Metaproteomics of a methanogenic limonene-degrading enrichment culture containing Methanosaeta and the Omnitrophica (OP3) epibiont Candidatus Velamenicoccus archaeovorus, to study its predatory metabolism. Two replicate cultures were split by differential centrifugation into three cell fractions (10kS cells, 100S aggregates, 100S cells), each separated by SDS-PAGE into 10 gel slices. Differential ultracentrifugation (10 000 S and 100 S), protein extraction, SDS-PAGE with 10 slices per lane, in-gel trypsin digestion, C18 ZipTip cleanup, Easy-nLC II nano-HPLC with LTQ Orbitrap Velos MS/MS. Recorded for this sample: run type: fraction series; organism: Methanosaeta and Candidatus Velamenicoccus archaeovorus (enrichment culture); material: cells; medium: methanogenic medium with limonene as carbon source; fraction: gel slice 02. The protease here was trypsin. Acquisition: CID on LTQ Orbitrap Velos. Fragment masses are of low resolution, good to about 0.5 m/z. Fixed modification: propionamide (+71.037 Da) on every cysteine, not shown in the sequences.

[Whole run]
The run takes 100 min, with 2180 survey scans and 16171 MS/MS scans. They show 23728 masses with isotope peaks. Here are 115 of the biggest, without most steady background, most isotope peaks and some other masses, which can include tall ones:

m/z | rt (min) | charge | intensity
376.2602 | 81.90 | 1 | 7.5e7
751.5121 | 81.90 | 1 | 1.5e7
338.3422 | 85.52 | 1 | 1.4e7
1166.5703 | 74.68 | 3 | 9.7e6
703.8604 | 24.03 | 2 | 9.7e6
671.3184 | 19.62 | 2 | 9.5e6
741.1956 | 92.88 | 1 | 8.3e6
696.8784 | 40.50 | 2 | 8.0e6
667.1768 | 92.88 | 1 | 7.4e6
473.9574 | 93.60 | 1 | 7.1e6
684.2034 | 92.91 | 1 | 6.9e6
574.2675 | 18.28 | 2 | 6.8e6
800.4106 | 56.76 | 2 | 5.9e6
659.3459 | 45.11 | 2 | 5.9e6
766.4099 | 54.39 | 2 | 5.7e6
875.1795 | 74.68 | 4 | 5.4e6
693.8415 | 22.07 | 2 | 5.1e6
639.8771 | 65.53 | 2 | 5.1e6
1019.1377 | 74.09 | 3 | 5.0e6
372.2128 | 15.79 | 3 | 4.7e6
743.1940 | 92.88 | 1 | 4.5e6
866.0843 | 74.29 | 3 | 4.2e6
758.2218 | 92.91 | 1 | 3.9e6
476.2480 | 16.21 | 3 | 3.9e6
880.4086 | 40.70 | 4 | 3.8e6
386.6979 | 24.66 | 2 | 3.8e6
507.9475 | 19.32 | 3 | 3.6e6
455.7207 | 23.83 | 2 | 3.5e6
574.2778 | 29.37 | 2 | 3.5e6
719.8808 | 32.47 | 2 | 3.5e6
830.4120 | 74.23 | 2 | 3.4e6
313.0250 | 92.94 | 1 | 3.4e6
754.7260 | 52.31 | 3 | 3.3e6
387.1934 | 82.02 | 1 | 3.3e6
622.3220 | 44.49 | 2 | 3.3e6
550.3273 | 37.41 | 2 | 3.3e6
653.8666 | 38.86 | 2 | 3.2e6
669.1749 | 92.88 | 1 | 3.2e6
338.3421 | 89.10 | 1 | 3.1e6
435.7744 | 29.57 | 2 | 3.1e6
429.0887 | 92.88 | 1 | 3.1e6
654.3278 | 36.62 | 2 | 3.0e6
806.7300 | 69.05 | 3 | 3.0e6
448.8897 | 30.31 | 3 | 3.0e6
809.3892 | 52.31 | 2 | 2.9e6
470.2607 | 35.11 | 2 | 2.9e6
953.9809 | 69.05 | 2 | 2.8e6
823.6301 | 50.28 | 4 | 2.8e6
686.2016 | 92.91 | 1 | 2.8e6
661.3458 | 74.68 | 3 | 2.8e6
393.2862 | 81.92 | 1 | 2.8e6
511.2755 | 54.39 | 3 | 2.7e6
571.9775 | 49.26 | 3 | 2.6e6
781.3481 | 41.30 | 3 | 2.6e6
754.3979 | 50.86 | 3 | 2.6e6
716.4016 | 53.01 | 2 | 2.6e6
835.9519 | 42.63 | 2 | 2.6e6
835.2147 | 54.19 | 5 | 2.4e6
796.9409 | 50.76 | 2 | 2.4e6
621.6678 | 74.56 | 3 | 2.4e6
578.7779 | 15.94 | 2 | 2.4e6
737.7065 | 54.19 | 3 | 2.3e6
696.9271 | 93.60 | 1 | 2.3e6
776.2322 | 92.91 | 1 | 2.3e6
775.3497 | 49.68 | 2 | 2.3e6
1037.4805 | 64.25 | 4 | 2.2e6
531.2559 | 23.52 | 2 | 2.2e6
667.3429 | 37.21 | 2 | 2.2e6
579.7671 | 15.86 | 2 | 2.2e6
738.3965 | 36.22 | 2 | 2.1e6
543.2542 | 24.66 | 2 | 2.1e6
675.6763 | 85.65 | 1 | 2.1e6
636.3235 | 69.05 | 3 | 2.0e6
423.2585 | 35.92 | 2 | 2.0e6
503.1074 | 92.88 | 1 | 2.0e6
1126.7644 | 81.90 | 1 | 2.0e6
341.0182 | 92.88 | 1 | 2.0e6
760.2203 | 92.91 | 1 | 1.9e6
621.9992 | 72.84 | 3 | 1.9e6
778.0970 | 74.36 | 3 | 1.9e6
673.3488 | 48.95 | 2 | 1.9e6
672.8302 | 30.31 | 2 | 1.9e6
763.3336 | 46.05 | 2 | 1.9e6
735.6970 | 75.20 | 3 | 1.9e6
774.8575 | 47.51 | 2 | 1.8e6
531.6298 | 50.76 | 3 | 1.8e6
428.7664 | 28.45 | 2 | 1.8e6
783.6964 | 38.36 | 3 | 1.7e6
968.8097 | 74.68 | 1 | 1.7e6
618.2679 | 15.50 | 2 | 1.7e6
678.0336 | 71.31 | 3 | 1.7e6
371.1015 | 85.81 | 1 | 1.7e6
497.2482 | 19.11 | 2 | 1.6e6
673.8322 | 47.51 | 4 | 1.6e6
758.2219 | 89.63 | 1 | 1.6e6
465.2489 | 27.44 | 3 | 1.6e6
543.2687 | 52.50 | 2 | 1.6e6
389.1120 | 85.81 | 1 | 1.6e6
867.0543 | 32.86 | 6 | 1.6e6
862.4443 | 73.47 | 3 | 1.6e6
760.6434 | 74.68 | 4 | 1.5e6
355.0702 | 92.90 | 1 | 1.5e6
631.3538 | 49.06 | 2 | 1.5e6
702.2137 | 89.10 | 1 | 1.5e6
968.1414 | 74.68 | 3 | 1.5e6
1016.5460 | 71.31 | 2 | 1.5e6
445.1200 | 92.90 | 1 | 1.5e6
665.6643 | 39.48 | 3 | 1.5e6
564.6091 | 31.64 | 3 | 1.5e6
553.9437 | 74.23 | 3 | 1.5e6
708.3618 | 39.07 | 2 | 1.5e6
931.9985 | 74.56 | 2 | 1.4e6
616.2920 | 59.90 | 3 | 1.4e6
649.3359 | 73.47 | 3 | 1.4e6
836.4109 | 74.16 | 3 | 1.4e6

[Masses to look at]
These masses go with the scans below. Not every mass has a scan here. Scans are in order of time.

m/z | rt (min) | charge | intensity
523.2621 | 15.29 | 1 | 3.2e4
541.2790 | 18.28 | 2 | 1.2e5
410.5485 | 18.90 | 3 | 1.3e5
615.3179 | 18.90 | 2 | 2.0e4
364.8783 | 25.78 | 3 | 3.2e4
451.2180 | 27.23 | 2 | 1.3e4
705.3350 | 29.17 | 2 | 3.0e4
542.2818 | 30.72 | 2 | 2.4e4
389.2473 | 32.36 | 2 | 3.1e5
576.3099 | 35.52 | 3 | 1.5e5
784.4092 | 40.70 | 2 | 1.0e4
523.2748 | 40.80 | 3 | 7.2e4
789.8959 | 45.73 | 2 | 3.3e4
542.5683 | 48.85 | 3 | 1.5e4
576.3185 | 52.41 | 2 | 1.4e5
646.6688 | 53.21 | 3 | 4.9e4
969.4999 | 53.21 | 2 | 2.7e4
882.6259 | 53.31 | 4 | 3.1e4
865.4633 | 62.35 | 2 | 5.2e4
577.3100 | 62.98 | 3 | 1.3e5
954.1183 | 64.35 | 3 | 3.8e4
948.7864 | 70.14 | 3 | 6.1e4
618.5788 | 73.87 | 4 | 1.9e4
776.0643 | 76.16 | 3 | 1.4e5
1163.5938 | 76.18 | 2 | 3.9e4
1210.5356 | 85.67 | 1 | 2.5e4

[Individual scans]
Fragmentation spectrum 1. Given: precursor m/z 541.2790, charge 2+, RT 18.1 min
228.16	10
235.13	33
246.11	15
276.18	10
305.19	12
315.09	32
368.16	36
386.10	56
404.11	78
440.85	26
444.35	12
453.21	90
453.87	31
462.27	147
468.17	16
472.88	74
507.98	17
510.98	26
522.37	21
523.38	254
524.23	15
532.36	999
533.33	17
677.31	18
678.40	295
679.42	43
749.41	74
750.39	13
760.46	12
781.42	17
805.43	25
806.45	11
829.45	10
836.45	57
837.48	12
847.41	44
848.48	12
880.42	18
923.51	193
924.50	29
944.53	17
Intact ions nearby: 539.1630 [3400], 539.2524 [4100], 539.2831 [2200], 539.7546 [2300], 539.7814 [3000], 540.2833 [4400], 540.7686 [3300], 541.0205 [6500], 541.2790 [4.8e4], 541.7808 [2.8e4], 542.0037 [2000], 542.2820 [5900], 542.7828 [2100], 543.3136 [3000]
Possible identities:
  SASSAPIYGTK (prob. 0.95)
Peak identities: 315.09 (b4-H2O), 386.10 (b5-H2O), 404.11 (b5), 453.21 (y9-H2O^2+), 462.27 (y9^2+), 532.36 (prec-H2O^2+), 678.40 (y6), 679.42 (y6 13C), 836.45 (y8), 837.48 (y8 13C), 923.51 (y9), 924.50 (y9 13C)

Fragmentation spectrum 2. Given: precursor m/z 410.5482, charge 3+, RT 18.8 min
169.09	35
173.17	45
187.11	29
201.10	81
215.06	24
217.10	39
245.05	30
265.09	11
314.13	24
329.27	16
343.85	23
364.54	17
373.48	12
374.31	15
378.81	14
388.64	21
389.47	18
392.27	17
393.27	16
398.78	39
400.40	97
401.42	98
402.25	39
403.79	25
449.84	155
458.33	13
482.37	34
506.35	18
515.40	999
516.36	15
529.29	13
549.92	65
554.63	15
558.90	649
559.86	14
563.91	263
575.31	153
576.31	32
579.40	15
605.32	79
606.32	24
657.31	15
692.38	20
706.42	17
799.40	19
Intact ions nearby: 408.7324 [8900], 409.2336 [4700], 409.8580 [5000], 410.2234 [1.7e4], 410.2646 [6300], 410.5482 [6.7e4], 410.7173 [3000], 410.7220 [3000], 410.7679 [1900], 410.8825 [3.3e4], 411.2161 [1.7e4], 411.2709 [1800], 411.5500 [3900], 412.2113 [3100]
Possible identities:
  LSMVAAGAASSHK (prob. 0.99)
Peak identities: 173.17 (a2), 201.10 (b2), 314.13 (b3-H2O), 400.40 (y9^2+), 449.84 (y10^2+), 515.40 (y11^2+), 549.92 (y12-H2O^2+), 558.90 (y12^2+)

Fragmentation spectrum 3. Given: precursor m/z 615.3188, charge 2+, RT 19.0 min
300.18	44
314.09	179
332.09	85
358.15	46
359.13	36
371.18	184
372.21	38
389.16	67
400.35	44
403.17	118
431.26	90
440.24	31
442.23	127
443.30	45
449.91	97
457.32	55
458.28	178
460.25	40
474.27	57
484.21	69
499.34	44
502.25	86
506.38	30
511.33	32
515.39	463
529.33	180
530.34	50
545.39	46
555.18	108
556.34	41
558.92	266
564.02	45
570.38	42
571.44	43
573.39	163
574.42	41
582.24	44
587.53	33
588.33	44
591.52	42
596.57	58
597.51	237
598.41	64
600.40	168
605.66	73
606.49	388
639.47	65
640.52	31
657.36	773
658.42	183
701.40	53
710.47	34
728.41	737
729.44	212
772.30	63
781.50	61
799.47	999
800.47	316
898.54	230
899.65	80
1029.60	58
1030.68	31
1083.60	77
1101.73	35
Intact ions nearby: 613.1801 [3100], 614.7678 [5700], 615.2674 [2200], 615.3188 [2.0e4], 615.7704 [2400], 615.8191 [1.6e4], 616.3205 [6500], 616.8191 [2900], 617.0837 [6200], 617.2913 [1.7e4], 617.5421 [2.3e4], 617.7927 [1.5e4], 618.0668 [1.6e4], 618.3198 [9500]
The same neutral mass as scan 2, in a different charge state and at about the same time. Recurring here: that scan's y9^2+, y10^2+, y11^2+ and y12^2+.
Possible identities:
  LSMVAAGAASSHK (prob. 0.99)
Peak identities: 314.09 (b3-H2O), 332.09 (b3), 371.18 (y3), 372.21 (y3 13C), 400.35 (y9^2+), 431.26 (b4), 440.24 (y4-H2O), 449.91 (y10^2+), 458.28 (y4), 474.27 (a5), 484.21 (b5-H2O), 502.25 (b5), 511.33 (y5-H2O), 515.39 (y11^2+), 529.33 (y5), 530.34 (y5 13C), 545.39 (a6), 558.92 (y12^2+), 573.39 (b6), 574.42 (b6 13C), 582.24 (y6-H2O), 600.40 (y6), 606.49 (prec-H2O^2+), 657.36 (y7), 658.42 (y7 13C), 701.40 (b8), 710.47 (y8-H2O), 728.41 (y8), 729.44 (y8 13C), 781.50 (y9-H2O), 799.47 (y9), 800.47 (y9 13C), 898.54 (y10), 899.65 (y10 13C), 1029.60 (y11), 1030.68 (y11 13C), 1083.60 (b12)

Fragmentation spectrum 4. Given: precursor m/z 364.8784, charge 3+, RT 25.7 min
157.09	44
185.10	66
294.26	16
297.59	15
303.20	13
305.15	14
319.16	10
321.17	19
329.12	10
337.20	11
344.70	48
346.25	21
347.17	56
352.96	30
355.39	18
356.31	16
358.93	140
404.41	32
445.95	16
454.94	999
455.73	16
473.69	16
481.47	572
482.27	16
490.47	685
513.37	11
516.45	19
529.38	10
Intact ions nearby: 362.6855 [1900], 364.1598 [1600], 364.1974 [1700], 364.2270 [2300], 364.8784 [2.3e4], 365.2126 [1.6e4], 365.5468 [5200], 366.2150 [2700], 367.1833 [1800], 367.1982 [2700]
Possible identities:
  IATYRPFPK (prob. 0.99)
Peak identities: 157.09 (a2), 185.10 (b2), 358.93 (prec-H2O^3+), 404.41 (y6^2+), 454.94 (y7^2+), 481.47 (y8-H2O^2+), 490.47 (y8^2+)

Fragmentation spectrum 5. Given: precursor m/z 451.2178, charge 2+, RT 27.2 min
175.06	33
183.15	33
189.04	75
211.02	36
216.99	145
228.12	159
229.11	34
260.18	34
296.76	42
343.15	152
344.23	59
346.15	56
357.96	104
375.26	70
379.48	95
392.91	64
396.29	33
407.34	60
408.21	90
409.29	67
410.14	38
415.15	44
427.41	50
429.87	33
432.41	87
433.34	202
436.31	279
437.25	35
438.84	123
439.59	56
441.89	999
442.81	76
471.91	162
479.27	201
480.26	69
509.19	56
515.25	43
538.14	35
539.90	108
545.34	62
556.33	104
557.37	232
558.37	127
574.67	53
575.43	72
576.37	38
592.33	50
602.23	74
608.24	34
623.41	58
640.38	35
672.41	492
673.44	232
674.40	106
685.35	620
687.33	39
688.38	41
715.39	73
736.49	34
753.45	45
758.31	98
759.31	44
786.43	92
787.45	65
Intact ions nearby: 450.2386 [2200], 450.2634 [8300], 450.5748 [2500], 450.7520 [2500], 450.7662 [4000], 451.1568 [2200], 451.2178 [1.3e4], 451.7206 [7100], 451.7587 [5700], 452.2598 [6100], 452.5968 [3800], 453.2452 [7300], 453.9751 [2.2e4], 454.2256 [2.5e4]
Possible identities:
  SEEVYFK (prob. 0.85)
Peak identities: 189.04 (a2), 216.99 (b2), 343.15 (y5^2+), 346.15 (b3), 441.89 (prec-H2O^2+), 556.33 (y4), 608.24 (b5), 685.35 (y5)

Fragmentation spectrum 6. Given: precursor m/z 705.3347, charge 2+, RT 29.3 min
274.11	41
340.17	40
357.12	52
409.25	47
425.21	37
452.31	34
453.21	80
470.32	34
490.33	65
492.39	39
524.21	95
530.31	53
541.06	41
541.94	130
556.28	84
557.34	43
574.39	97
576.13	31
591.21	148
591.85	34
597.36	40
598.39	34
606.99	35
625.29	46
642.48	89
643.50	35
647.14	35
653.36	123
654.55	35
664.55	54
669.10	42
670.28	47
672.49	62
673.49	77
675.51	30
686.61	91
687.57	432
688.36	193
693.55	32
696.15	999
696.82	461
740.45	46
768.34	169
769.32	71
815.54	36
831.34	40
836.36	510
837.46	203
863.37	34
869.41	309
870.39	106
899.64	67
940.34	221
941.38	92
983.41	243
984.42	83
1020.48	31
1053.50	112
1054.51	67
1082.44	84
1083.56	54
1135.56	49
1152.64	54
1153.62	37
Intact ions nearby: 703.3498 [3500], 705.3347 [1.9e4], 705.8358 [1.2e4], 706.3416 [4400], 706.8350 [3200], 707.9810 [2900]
Possible identities:
  EVVVM[Oxidation]PYQDEGK (prob. 0.75)
Peak identities: 409.25 (b4-H2O), 492.39 (y8^2+), 541.94 (y9^2+), 556.28 (b5-H2O), 574.39 (b5), 576.13 (y5), 591.21 (y10^2+), 653.36 (b6-H2O), 654.55 (b6-H2O 13C), 696.15 (prec-H2O^2+), 836.36 (y7), 837.46 (y7 13C), 983.41 (y8), 984.42 (y8 13C), 1082.44 (y9), 1083.56 (y9 13C)

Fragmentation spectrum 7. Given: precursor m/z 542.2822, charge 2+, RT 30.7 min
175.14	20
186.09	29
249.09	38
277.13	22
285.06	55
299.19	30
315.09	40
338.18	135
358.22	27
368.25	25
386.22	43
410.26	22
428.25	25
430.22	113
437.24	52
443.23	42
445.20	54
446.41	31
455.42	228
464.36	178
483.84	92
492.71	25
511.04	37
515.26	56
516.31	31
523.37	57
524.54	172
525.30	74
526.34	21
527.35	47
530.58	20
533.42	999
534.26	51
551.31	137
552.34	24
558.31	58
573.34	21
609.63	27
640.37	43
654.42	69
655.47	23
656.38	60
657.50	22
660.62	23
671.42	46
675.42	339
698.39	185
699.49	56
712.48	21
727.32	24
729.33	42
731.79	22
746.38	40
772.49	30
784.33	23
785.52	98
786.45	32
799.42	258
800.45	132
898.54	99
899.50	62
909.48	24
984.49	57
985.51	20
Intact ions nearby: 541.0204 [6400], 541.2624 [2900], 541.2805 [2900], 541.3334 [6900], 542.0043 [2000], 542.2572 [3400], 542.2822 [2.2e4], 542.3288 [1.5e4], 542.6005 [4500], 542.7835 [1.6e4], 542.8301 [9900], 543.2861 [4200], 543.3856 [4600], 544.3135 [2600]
Possible identities:
  VGQTFNVYR (prob. 0.99)
Peak identities: 175.14 (y1), 338.18 (y2), 358.22 (a4), 368.25 (b4-H2O), 386.22 (b4), 437.24 (y3), 455.42 (y7-H2O^2+), 464.36 (y7^2+), 483.84 (y8-H2O^2+), 492.71 (y8^2+), 515.26 (b5-H2O), 533.42 (prec-H2O^2+), 551.31 (y4), 552.34 (y4 13C), 698.39 (y5), 699.49 (y5 13C), 729.33 (b7-NH3), 746.38 (b7), 799.42 (y6), 800.45 (y6 13C), 984.49 (y8), 985.51 (y8 13C)

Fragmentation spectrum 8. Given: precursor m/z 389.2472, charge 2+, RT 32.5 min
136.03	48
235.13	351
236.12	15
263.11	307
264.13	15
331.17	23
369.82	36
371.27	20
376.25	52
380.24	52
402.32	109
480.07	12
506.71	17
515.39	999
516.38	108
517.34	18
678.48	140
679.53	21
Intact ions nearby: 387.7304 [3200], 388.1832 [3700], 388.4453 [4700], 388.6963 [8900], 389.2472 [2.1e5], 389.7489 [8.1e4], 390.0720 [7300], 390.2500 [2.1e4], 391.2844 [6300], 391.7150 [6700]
Possible identities:
  VYLALAK (prob. 0.99)
Peak identities: 136.03 (imm Y), 235.13 (a2), 263.11 (b2), 331.17 (y3), 376.25 (b3), 380.24 (prec-H2O^2+), 402.32 (y4), 515.39 (y5), 516.38 (y5 13C), 678.48 (y6), 679.53 (y6 13C)

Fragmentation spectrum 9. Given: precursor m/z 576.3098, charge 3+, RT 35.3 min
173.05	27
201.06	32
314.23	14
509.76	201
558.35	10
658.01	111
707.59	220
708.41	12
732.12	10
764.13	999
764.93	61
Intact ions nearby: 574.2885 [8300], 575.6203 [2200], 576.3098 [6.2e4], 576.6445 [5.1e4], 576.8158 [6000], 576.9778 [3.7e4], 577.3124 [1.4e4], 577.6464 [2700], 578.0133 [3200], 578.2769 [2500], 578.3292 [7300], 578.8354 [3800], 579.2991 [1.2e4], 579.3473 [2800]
Possible identities:
  TVIVNM[Oxidation]DLAHQTLQK (prob. 0.60)
Peak identities: 173.05 (a2), 201.06 (b2), 314.23 (b3), 509.76 (y13^3+), 658.01 (y11^2+), 707.59 (y12^2+), 764.13 (y13^2+)

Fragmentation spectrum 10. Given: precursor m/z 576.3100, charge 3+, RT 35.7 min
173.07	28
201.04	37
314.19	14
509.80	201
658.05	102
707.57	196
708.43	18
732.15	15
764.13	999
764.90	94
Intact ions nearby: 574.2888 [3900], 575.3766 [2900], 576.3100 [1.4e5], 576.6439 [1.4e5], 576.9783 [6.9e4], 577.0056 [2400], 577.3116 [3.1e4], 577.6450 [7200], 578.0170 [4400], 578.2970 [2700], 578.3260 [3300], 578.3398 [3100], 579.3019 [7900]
Possible identities:
  TVIVNM[Oxidation]DLAHQTLQK (prob. 0.60)
Peak identities: 173.07 (a2), 201.04 (b2), 314.19 (b3), 509.80 (y13^3+), 658.05 (y11^2+), 707.57 (y12^2+), 764.13 (y13^2+)

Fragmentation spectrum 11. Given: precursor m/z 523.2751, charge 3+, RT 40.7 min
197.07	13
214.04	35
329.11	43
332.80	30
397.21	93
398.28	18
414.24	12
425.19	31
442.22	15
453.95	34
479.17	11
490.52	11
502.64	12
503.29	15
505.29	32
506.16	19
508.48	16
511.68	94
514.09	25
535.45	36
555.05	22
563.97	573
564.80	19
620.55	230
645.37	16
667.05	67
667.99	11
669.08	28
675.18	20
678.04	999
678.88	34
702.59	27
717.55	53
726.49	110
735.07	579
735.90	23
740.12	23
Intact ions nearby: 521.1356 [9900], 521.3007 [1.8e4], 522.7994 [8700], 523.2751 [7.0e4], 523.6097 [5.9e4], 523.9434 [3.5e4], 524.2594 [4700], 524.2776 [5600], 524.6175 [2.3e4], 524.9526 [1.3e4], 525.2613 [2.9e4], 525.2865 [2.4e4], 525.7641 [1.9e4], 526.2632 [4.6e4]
Possible identities:
  VNDLGYLETPYRK (prob. 0.99)
Peak identities: 214.04 (b2), 329.11 (b3), 332.80 (y5^2+), 397.21 (y6^2+), 425.19 (b4-NH3), 453.95 (y7^2+), 535.45 (y8^2+), 563.97 (y9^2+), 620.55 (y10^2+), 678.04 (y11^2+), 735.07 (y12^2+)

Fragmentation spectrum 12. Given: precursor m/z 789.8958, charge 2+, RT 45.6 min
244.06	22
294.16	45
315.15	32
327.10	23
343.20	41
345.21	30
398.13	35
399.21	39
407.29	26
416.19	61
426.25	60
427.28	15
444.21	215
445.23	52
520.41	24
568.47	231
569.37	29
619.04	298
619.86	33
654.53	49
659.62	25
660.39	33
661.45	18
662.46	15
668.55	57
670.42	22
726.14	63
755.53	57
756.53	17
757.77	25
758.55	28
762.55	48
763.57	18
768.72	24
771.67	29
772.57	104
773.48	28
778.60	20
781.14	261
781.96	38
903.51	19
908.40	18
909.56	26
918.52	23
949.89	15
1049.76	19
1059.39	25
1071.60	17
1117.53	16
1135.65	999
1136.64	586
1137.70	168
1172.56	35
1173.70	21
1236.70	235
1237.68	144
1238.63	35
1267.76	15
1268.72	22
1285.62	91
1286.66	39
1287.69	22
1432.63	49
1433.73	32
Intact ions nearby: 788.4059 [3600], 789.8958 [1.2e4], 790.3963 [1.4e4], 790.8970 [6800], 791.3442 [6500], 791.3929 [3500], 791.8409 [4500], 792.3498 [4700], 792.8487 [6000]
Possible identities:
  GADVTPEM[Oxidation]NQLLFK (prob. 0.99)
Peak identities: 244.06 (b3), 294.16 (y2), 315.15 (a4), 343.20 (b4), 407.29 (y3), 416.19 (a5), 426.25 (b5-H2O), 427.28 (b5-H2O 13C), 444.21 (b5), 445.23 (b5 13C), 520.41 (y4), 568.47 (y9^2+), 619.04 (y10^2+), 668.55 (y11^2+), 670.42 (b7), 762.55 (y6), 763.57 (y6 13C), 781.14 (prec-H2O^2+), 909.56 (y7), 1059.39 (b10), 1135.65 (y9), 1136.64 (y9 13C), 1172.56 (b11), 1173.70 (b11 13C), 1236.70 (y10), 1237.68 (y10 13C), 1268.72 (b12-NH3), 1285.62 (b12), 1286.66 (b12 13C), 1432.63 (b13)

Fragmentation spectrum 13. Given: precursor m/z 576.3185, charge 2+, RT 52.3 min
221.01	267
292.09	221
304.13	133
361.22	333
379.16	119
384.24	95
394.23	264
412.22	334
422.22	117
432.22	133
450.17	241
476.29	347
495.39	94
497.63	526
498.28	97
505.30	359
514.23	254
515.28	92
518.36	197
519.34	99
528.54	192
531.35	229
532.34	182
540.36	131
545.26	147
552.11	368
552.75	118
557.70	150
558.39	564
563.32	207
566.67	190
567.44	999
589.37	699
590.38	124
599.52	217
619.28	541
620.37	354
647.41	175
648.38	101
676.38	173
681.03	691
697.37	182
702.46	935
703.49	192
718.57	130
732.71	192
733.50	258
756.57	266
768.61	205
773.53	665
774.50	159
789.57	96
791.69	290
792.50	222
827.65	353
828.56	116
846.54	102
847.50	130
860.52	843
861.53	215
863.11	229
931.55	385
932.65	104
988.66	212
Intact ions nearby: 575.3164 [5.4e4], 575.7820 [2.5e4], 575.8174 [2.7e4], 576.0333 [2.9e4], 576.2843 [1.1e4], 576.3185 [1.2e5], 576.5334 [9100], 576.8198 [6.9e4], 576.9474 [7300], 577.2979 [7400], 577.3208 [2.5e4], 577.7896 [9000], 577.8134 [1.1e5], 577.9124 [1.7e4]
Possible identities:
  YGASAILDTLK (prob. 0.99)
Peak identities: 221.01 (b2), 292.09 (b3), 361.22 (y3), 379.16 (b4), 432.22 (b5-H2O), 450.17 (b5), 476.29 (y4), 545.26 (b6-H2O), 563.32 (b6), 567.44 (prec-H2O^2+), 589.37 (y5), 590.38 (y5 13C), 676.38 (b7), 702.46 (y6), 703.49 (y6 13C), 773.53 (y7), 774.50 (y7 13C), 860.52 (y8), 861.53 (y8 13C), 931.55 (y9), 932.65 (y9 13C), 988.66 (y10)

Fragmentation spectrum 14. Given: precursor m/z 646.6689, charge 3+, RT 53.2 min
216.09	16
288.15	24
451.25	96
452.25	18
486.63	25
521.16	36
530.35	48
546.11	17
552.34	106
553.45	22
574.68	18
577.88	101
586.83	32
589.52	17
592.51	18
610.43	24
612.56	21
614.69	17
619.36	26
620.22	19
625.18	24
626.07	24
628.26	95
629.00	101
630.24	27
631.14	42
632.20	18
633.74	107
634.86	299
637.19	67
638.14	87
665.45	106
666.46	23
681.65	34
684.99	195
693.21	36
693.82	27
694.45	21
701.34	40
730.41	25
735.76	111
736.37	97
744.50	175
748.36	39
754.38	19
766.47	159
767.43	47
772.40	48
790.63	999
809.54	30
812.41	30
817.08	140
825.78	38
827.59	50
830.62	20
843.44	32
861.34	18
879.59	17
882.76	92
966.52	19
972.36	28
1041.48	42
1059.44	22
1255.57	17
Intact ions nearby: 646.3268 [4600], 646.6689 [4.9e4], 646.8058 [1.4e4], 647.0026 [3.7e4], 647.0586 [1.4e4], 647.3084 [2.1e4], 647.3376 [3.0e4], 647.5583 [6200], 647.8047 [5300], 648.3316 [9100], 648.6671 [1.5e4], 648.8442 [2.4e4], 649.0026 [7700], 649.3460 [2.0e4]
Possible identities:
  SGGTQQAAAAESLTLTYIR (prob. 0.99)
Peak identities: 288.15 (y2), 451.25 (y3), 452.25 (y3 13C), 530.35 (b12^2+), 552.34 (y4), 553.45 (y4 13C), 577.88 (b13-H2O^2+), 586.83 (b13^2+), 610.43 (y11-H2O^2+), 619.36 (y11^2+), 628.26 (b14-H2O^2+), 665.45 (y5), 666.46 (y5 13C), 684.99 (b15-H2O^2+), 693.82 (b15^2+), 701.34 (b8), 744.50 (b16^2+), 766.47 (y6), 767.43 (y6 13C), 772.40 (b9), 809.54 (y15-H2O^2+), 817.08 (b17-H2O^2+), 843.44 (b10), 879.59 (y7), 882.76 (b18^2+), 972.36 (b11), 1041.48 (b12-H2O), 1059.44 (b12)

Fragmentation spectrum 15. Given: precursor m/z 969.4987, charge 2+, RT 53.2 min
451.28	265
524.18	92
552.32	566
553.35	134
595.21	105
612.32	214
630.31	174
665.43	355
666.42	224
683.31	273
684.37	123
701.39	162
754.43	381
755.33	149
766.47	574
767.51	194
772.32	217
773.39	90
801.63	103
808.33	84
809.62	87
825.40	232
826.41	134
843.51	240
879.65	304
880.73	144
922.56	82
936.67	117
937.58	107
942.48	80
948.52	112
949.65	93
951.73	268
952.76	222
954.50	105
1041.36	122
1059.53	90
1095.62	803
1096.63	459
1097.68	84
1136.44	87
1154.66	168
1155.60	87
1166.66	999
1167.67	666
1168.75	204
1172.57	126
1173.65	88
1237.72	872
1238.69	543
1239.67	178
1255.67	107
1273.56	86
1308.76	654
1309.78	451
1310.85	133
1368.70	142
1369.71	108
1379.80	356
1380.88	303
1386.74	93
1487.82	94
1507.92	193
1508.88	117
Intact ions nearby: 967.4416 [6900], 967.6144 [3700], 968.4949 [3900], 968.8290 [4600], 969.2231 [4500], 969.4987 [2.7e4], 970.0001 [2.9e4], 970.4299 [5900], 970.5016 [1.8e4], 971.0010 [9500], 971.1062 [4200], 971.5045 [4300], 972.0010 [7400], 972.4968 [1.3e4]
Same neutral mass as scan 14, in a different charge state and at about the same time. Shared peaks include that scan's b9, b10, b12, y3, y4, y5, y6 and y7.
Possible identities:
  SGGTQQAAAAESLTLTYIR (prob. 0.99)
Peak identities: 451.28 (y3), 552.32 (y4), 553.35 (y4 13C), 612.32 (b7-H2O), 630.31 (b7), 665.43 (y5), 683.31 (b8-H2O), 701.39 (b8), 754.43 (y14^2+), 766.47 (y6), 767.51 (y6 13C), 772.32 (b9), 773.39 (b9 13C), 825.40 (b10-H2O), 843.51 (b10), 879.65 (y7), 880.73 (y7 13C), 954.50 (b11-H2O), 1059.53 (b12), 1095.62 (y9), 1096.63 (y9 13C), 1154.66 (b13-H2O), 1166.66 (y10), 1167.67 (y10 13C), 1172.57 (b13), 1173.65 (b13 13C), 1237.72 (y11), 1238.69 (y11 13C), 1255.67 (b14-H2O), 1273.56 (b14), 1308.76 (y12), 1309.78 (y12 13C), 1368.70 (b15-H2O), 1379.80 (y13), 1380.88 (y13 13C), 1386.74 (b15), 1487.82 (b16), 1507.92 (y14), 1508.88 (y14 13C)

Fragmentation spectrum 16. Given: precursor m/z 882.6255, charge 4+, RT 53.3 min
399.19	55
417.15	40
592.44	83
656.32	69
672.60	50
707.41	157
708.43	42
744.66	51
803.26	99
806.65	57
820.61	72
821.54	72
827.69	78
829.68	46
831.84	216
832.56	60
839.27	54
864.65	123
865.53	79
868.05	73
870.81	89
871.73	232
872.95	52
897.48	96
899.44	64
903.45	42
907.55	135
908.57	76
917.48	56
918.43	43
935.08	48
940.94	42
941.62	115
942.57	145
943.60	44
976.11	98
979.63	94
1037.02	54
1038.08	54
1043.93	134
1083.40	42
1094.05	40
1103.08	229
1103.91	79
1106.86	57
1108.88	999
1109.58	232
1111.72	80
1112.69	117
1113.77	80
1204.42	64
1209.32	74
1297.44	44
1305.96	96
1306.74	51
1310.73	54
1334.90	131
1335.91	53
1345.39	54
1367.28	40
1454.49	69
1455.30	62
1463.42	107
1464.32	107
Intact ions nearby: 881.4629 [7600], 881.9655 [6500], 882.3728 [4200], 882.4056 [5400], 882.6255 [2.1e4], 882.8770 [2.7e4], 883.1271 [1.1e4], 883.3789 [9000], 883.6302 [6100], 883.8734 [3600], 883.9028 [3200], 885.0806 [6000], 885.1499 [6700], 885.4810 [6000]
Possible identities: unidentified

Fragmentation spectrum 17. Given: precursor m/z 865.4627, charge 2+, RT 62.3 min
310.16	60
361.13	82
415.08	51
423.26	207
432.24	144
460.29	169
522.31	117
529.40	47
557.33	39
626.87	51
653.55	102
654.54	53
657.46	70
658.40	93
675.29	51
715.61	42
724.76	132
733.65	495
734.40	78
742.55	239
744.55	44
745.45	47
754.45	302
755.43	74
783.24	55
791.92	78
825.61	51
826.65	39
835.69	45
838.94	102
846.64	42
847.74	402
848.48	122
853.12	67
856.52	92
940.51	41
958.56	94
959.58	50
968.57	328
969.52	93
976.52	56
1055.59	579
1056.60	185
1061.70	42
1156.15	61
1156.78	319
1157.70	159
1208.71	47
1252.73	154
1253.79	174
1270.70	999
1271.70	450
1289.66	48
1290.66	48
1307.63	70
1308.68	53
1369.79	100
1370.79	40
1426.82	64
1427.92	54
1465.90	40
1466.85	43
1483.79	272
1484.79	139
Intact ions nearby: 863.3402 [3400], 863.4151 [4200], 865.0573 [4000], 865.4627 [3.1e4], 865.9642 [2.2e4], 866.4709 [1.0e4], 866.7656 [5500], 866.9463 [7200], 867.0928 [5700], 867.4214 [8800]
Possible identities:
  FVGGVNTSTITMVLYK (prob. 0.99)
Peak identities: 310.16 (y2), 361.13 (b4), 423.26 (y3), 432.24 (a5), 460.29 (b5), 522.31 (y4), 557.33 (b6-NH3), 626.87 (y11-H2O^2+), 653.55 (y5), 654.54 (y5 13C), 657.46 (b7-H2O), 658.40 (b7-NH3), 675.29 (b7), 733.65 (y14-H2O^2+), 742.55 (y14^2+), 745.45 (b8-NH3), 754.45 (y6), 755.43 (y6 13C), 791.92 (y15^2+), 856.52 (prec-H2O^2+), 958.56 (b10-H2O), 968.57 (y8), 969.52 (y8 13C), 976.52 (b10), 1055.59 (y9), 1056.60 (y9 13C), 1156.78 (y10), 1157.70 (y10 13C), 1208.71 (b12), 1252.73 (y11-H2O), 1270.70 (y11), 1271.70 (y11 13C), 1289.66 (b13-H2O), 1290.66 (b13-NH3), 1307.63 (b13), 1308.68 (b13 13C), 1369.79 (y12), 1370.79 (y12 13C), 1426.82 (y13), 1427.92 (y13 13C), 1465.90 (y14-H2O), 1466.85 (y14-NH3), 1483.79 (y14), 1484.79 (y14 13C)

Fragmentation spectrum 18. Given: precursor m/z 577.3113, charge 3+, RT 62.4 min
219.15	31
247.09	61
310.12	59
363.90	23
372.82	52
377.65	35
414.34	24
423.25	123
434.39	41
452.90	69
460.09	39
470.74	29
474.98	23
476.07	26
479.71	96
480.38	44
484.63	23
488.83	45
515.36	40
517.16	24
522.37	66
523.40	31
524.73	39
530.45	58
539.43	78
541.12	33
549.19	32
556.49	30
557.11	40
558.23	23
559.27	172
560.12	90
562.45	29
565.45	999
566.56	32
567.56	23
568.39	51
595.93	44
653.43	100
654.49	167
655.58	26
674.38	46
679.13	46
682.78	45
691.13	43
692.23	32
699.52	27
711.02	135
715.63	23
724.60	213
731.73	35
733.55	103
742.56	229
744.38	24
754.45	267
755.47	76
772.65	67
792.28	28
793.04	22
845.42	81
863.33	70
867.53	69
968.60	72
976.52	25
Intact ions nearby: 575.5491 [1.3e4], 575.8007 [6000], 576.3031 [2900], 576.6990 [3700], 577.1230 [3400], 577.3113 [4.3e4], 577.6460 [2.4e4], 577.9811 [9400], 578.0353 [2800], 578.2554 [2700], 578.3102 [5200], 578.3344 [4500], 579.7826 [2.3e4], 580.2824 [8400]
Same neutral mass as scan 17, in a different charge state and at about the same time. Recurring here: that scan's b10, y2, y3, y4, y5, y6, y8 and y14^2+.
Possible identities:
  FVGGVNTSTITMVLYK (prob. 0.99)
Peak identities: 219.15 (a2), 247.09 (b2), 310.12 (y2), 423.25 (y3), 479.71 (b10-H2O^2+), 488.83 (b10^2+), 522.37 (y4), 523.40 (y4 13C), 653.43 (y5), 654.49 (b13^2+), 711.02 (b14^2+), 733.55 (y14-H2O^2+), 742.56 (y14^2+), 744.38 (b8-H2O), 754.45 (y6), 755.47 (y6 13C), 845.42 (b9-H2O), 867.53 (y7), 968.60 (y8), 976.52 (b10)

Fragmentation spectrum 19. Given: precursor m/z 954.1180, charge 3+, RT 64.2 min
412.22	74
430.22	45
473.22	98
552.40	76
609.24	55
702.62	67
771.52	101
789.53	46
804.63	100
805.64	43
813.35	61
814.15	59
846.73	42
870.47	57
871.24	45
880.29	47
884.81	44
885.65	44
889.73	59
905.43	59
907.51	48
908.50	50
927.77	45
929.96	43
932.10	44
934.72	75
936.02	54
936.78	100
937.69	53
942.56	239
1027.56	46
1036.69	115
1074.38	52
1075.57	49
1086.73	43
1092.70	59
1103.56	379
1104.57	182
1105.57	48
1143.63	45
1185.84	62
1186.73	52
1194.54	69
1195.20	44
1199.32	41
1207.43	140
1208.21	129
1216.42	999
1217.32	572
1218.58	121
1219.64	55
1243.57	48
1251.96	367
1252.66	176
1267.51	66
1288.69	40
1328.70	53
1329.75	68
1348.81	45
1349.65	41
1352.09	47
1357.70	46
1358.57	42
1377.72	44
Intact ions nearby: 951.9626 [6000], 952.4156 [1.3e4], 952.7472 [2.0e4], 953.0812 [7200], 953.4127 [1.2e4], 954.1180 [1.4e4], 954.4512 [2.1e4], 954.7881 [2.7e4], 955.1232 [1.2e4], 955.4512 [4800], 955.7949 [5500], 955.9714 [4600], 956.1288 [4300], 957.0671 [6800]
Possible identities:
  SATVAPYVGFVYSETANPTGM[Oxidation]EVYYK (prob. 0.90)
Peak identities: 412.22 (b5-H2O), 430.22 (b5), 473.22 (y3), 771.52 (b8-H2O), 789.53 (b8), 905.43 (y7), 1036.69 (y18^2+), 1092.70 (b11), 1103.56 (y9), 1104.57 (y9 13C), 1194.54 (b23^2+), 1207.43 (y21-H2O^2+ or y21-NH3^2+), 1216.42 (y21^2+), 1251.96 (y22^2+), 1288.69 (y11), 1357.70 (b25^2+)

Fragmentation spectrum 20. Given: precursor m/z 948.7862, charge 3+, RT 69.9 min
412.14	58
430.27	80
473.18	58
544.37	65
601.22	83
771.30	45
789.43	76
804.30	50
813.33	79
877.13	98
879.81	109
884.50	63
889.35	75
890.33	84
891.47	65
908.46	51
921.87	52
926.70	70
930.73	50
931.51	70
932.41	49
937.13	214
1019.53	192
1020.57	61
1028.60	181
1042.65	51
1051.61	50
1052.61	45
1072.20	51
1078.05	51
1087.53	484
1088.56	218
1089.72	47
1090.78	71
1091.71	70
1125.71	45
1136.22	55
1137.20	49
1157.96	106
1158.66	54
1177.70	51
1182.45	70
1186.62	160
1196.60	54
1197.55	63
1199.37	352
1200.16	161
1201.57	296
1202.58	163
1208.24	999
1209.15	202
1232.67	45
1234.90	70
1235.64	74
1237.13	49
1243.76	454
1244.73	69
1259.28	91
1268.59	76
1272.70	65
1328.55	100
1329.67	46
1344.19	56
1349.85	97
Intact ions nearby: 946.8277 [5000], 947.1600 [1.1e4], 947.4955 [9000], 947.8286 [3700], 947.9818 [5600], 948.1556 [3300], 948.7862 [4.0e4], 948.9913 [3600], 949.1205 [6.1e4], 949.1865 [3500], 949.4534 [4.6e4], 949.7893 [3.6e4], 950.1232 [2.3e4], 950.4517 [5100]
Relative to scan 19, this peptide measures about 16.00 Da lighter. Recurring here: that scan's b5, b8 and y3. Moved by the same mass, divided by the ion's charge: scan 19's b23^2+ to 1186.62, b25^2+ to 1349.85, y7 to 889.35, y9 to 1087.53, y11 to 1272.70.
Possible identities:
  SATVAPYVGFVYSETANPTGMEVYYK (prob. 0.90)
Peak identities: 412.14 (b5-H2O), 430.27 (b5), 473.18 (y3), 601.22 (y10^2+), 789.43 (b8), 877.13 (y15^2+), 879.81 (b17^2+), 889.35 (y7), 926.70 (y16^2+), 1019.53 (y18-H2O^2+), 1028.60 (y18^2+), 1078.05 (y19^2+), 1087.53 (y9), 1088.56 (y9 13C), 1186.62 (b23^2+), 1199.37 (y21-H2O^2+), 1201.57 (y10), 1202.58 (y10 13C), 1208.24 (y21^2+), 1243.76 (y22^2+), 1259.28 (b24-H2O^2+), 1272.70 (y11), 1349.85 (b25^2+)

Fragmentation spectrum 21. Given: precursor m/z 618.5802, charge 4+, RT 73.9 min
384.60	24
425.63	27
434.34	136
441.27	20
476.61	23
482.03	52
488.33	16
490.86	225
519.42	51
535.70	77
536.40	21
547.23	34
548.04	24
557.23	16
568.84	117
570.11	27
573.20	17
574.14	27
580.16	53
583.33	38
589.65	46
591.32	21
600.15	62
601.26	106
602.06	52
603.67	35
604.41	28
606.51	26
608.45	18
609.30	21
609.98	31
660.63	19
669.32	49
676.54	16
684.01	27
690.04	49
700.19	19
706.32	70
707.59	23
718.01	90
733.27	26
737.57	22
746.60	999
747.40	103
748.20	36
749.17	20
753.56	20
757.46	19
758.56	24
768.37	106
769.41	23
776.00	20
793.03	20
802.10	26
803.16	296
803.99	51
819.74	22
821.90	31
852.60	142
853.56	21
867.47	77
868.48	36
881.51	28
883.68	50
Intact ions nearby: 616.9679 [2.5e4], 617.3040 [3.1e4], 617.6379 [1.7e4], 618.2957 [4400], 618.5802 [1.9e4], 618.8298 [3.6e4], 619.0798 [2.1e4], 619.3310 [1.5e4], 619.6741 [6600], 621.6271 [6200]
Possible identities:
  DKNPDVVVLGDILHSYGGFAVQK (prob. 0.99)
Peak identities: 434.34 (b8^2+), 490.86 (b9^2+), 568.84 (y16^3+), 669.32 (b6), 706.32 (y7), 718.01 (y13^2+), 746.60 (y14^2+), 768.37 (b7), 769.41 (b7 13C), 803.16 (y15^2+), 852.60 (y16^2+), 867.47 (b8), 868.48 (b8 13C)

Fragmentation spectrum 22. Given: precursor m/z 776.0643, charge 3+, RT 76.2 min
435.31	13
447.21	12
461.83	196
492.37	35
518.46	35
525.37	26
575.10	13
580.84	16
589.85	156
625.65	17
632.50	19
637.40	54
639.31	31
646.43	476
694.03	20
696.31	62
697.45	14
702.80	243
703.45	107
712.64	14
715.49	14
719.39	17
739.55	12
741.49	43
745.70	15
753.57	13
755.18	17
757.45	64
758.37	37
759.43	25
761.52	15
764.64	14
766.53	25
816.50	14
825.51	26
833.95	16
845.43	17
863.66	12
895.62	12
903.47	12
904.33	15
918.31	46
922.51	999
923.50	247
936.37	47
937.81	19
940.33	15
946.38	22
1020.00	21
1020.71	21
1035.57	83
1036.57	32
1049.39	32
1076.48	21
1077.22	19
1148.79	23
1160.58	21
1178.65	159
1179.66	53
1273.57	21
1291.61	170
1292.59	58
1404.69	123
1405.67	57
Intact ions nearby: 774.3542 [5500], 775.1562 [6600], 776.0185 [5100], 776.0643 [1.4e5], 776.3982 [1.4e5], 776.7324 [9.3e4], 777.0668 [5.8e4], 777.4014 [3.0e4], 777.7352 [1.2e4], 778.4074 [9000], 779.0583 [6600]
Possible identities:
  EGLM[Oxidation]FGEGVLEILPEGFGFLR (prob. 0.99)
Peak identities: 461.83 (y8^2+), 492.37 (y4), 518.46 (y9^2+), 525.37 (b10^2+), 589.85 (b11^2+), 637.40 (b12-H2O^2+), 646.43 (b12^2+), 694.03 (b13-H2O^2+), 696.31 (y6), 697.45 (y6 13C), 702.80 (b13^2+), 825.51 (y7), 922.51 (y8), 923.50 (y8 13C), 936.37 (b9), 946.38 (b18^2+), 1020.00 (b19^2+), 1035.57 (y9), 1036.57 (y9 13C), 1049.39 (b10), 1076.48 (b20^2+), 1160.58 (b11-H2O), 1178.65 (b11), 1179.66 (b11 13C), 1273.57 (b12-H2O), 1291.61 (b12), 1292.59 (b12 13C), 1404.69 (b13), 1405.67 (b13 13C)

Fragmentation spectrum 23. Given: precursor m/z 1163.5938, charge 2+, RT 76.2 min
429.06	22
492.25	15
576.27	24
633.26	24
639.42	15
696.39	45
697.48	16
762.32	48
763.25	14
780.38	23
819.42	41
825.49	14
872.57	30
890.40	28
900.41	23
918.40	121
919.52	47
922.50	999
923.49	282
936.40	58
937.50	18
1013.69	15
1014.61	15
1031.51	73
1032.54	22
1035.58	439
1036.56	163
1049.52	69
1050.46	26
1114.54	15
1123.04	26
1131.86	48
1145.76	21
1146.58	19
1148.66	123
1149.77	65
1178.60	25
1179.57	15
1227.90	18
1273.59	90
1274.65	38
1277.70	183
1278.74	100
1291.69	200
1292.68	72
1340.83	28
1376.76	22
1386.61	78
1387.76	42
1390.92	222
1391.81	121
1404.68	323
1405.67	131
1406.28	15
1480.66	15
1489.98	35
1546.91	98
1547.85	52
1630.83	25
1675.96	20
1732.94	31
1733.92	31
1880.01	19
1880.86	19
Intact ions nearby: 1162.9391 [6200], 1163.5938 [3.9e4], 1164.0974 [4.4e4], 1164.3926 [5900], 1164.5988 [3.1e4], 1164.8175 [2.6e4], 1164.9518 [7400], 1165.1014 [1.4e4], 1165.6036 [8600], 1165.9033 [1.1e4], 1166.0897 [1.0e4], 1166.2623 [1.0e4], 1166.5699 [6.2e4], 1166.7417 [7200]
Same neutral mass as scan 22, in a different charge state and at about the same time. Shared peaks include that scan's b11, b12, b13, y4, y6, y7, y8 and y9.
Possible identities:
  EGLM[Oxidation]FGEGVLEILPEGFGFLR (prob. 0.99)
Peak identities: 429.06 (b4-H2O), 492.25 (y4), 576.27 (b5-H2O), 633.26 (b6-H2O), 639.42 (y5), 696.39 (y6), 697.48 (y6 13C), 762.32 (b7-H2O), 763.25 (b7-H2O 13C), 780.38 (b7), 819.42 (b8-H2O), 825.49 (y7), 918.40 (b9-H2O), 919.52 (b9-H2O 13C), 922.50 (y8), 923.49 (y8 13C), 936.40 (b9), 937.50 (b9 13C), 1031.51 (b10-H2O), 1032.54 (b10-H2O 13C), 1035.58 (y9), 1036.56 (y9 13C), 1049.52 (b10), 1050.46 (b10 13C), 1148.66 (y10), 1149.77 (y10 13C), 1178.60 (b11), 1179.57 (b11 13C), 1273.59 (b12-H2O), 1277.70 (y11), 1278.74 (y11 13C), 1291.69 (b12), 1292.68 (b12 13C), 1376.76 (a13), 1386.61 (b13-H2O), 1387.76 (b13-H2O 13C), 1390.92 (y12), 1391.81 (y12 13C), 1404.68 (b13), 1405.67 (b13 13C), 1489.98 (y13), 1546.91 (y14), 1547.85 (y14 13C), 1630.83 (b15), 1675.96 (y15), 1732.94 (y16), 1733.92 (y16 13C)

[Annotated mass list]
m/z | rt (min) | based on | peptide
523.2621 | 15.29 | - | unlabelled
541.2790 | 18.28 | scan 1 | SASSAPIYGTK
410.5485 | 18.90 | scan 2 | LSMVAAGAASSHK
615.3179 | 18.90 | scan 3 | LSMVAAGAASSHK
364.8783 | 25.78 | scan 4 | IATYRPFPK
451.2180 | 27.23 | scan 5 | SEEVYFK
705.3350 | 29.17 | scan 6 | EVVVM[Oxidation]PYQDEGK (uncertain)
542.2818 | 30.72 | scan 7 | VGQTFNVYR
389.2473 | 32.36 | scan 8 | VYLALAK
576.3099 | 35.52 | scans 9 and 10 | TVIVNM[Oxidation]DLAHQTLQK (uncertain)
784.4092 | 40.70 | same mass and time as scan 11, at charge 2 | VNDLGYLETPYRK
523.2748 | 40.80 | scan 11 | VNDLGYLETPYRK
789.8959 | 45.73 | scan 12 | GADVTPEM[Oxidation]NQLLFK
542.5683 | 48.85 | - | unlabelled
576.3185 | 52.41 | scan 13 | YGASAILDTLK
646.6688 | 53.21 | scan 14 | SGGTQQAAAAESLTLTYIR
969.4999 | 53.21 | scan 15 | SGGTQQAAAAESLTLTYIR
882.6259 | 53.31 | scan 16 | unlabelled
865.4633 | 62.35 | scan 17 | FVGGVNTSTITMVLYK
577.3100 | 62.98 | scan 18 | FVGGVNTSTITMVLYK
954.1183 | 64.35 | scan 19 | SATVAPYVGFVYSETANPTGM[Oxidation]EVYYK
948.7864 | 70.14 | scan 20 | SATVAPYVGFVYSETANPTGMEVYYK
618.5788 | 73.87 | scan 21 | DKNPDVVVLGDILHSYGGFAVQK
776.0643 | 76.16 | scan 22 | EGLM[Oxidation]FGEGVLEILPEGFGFLR
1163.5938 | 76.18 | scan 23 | EGLM[Oxidation]FGEGVLEILPEGFGFLR
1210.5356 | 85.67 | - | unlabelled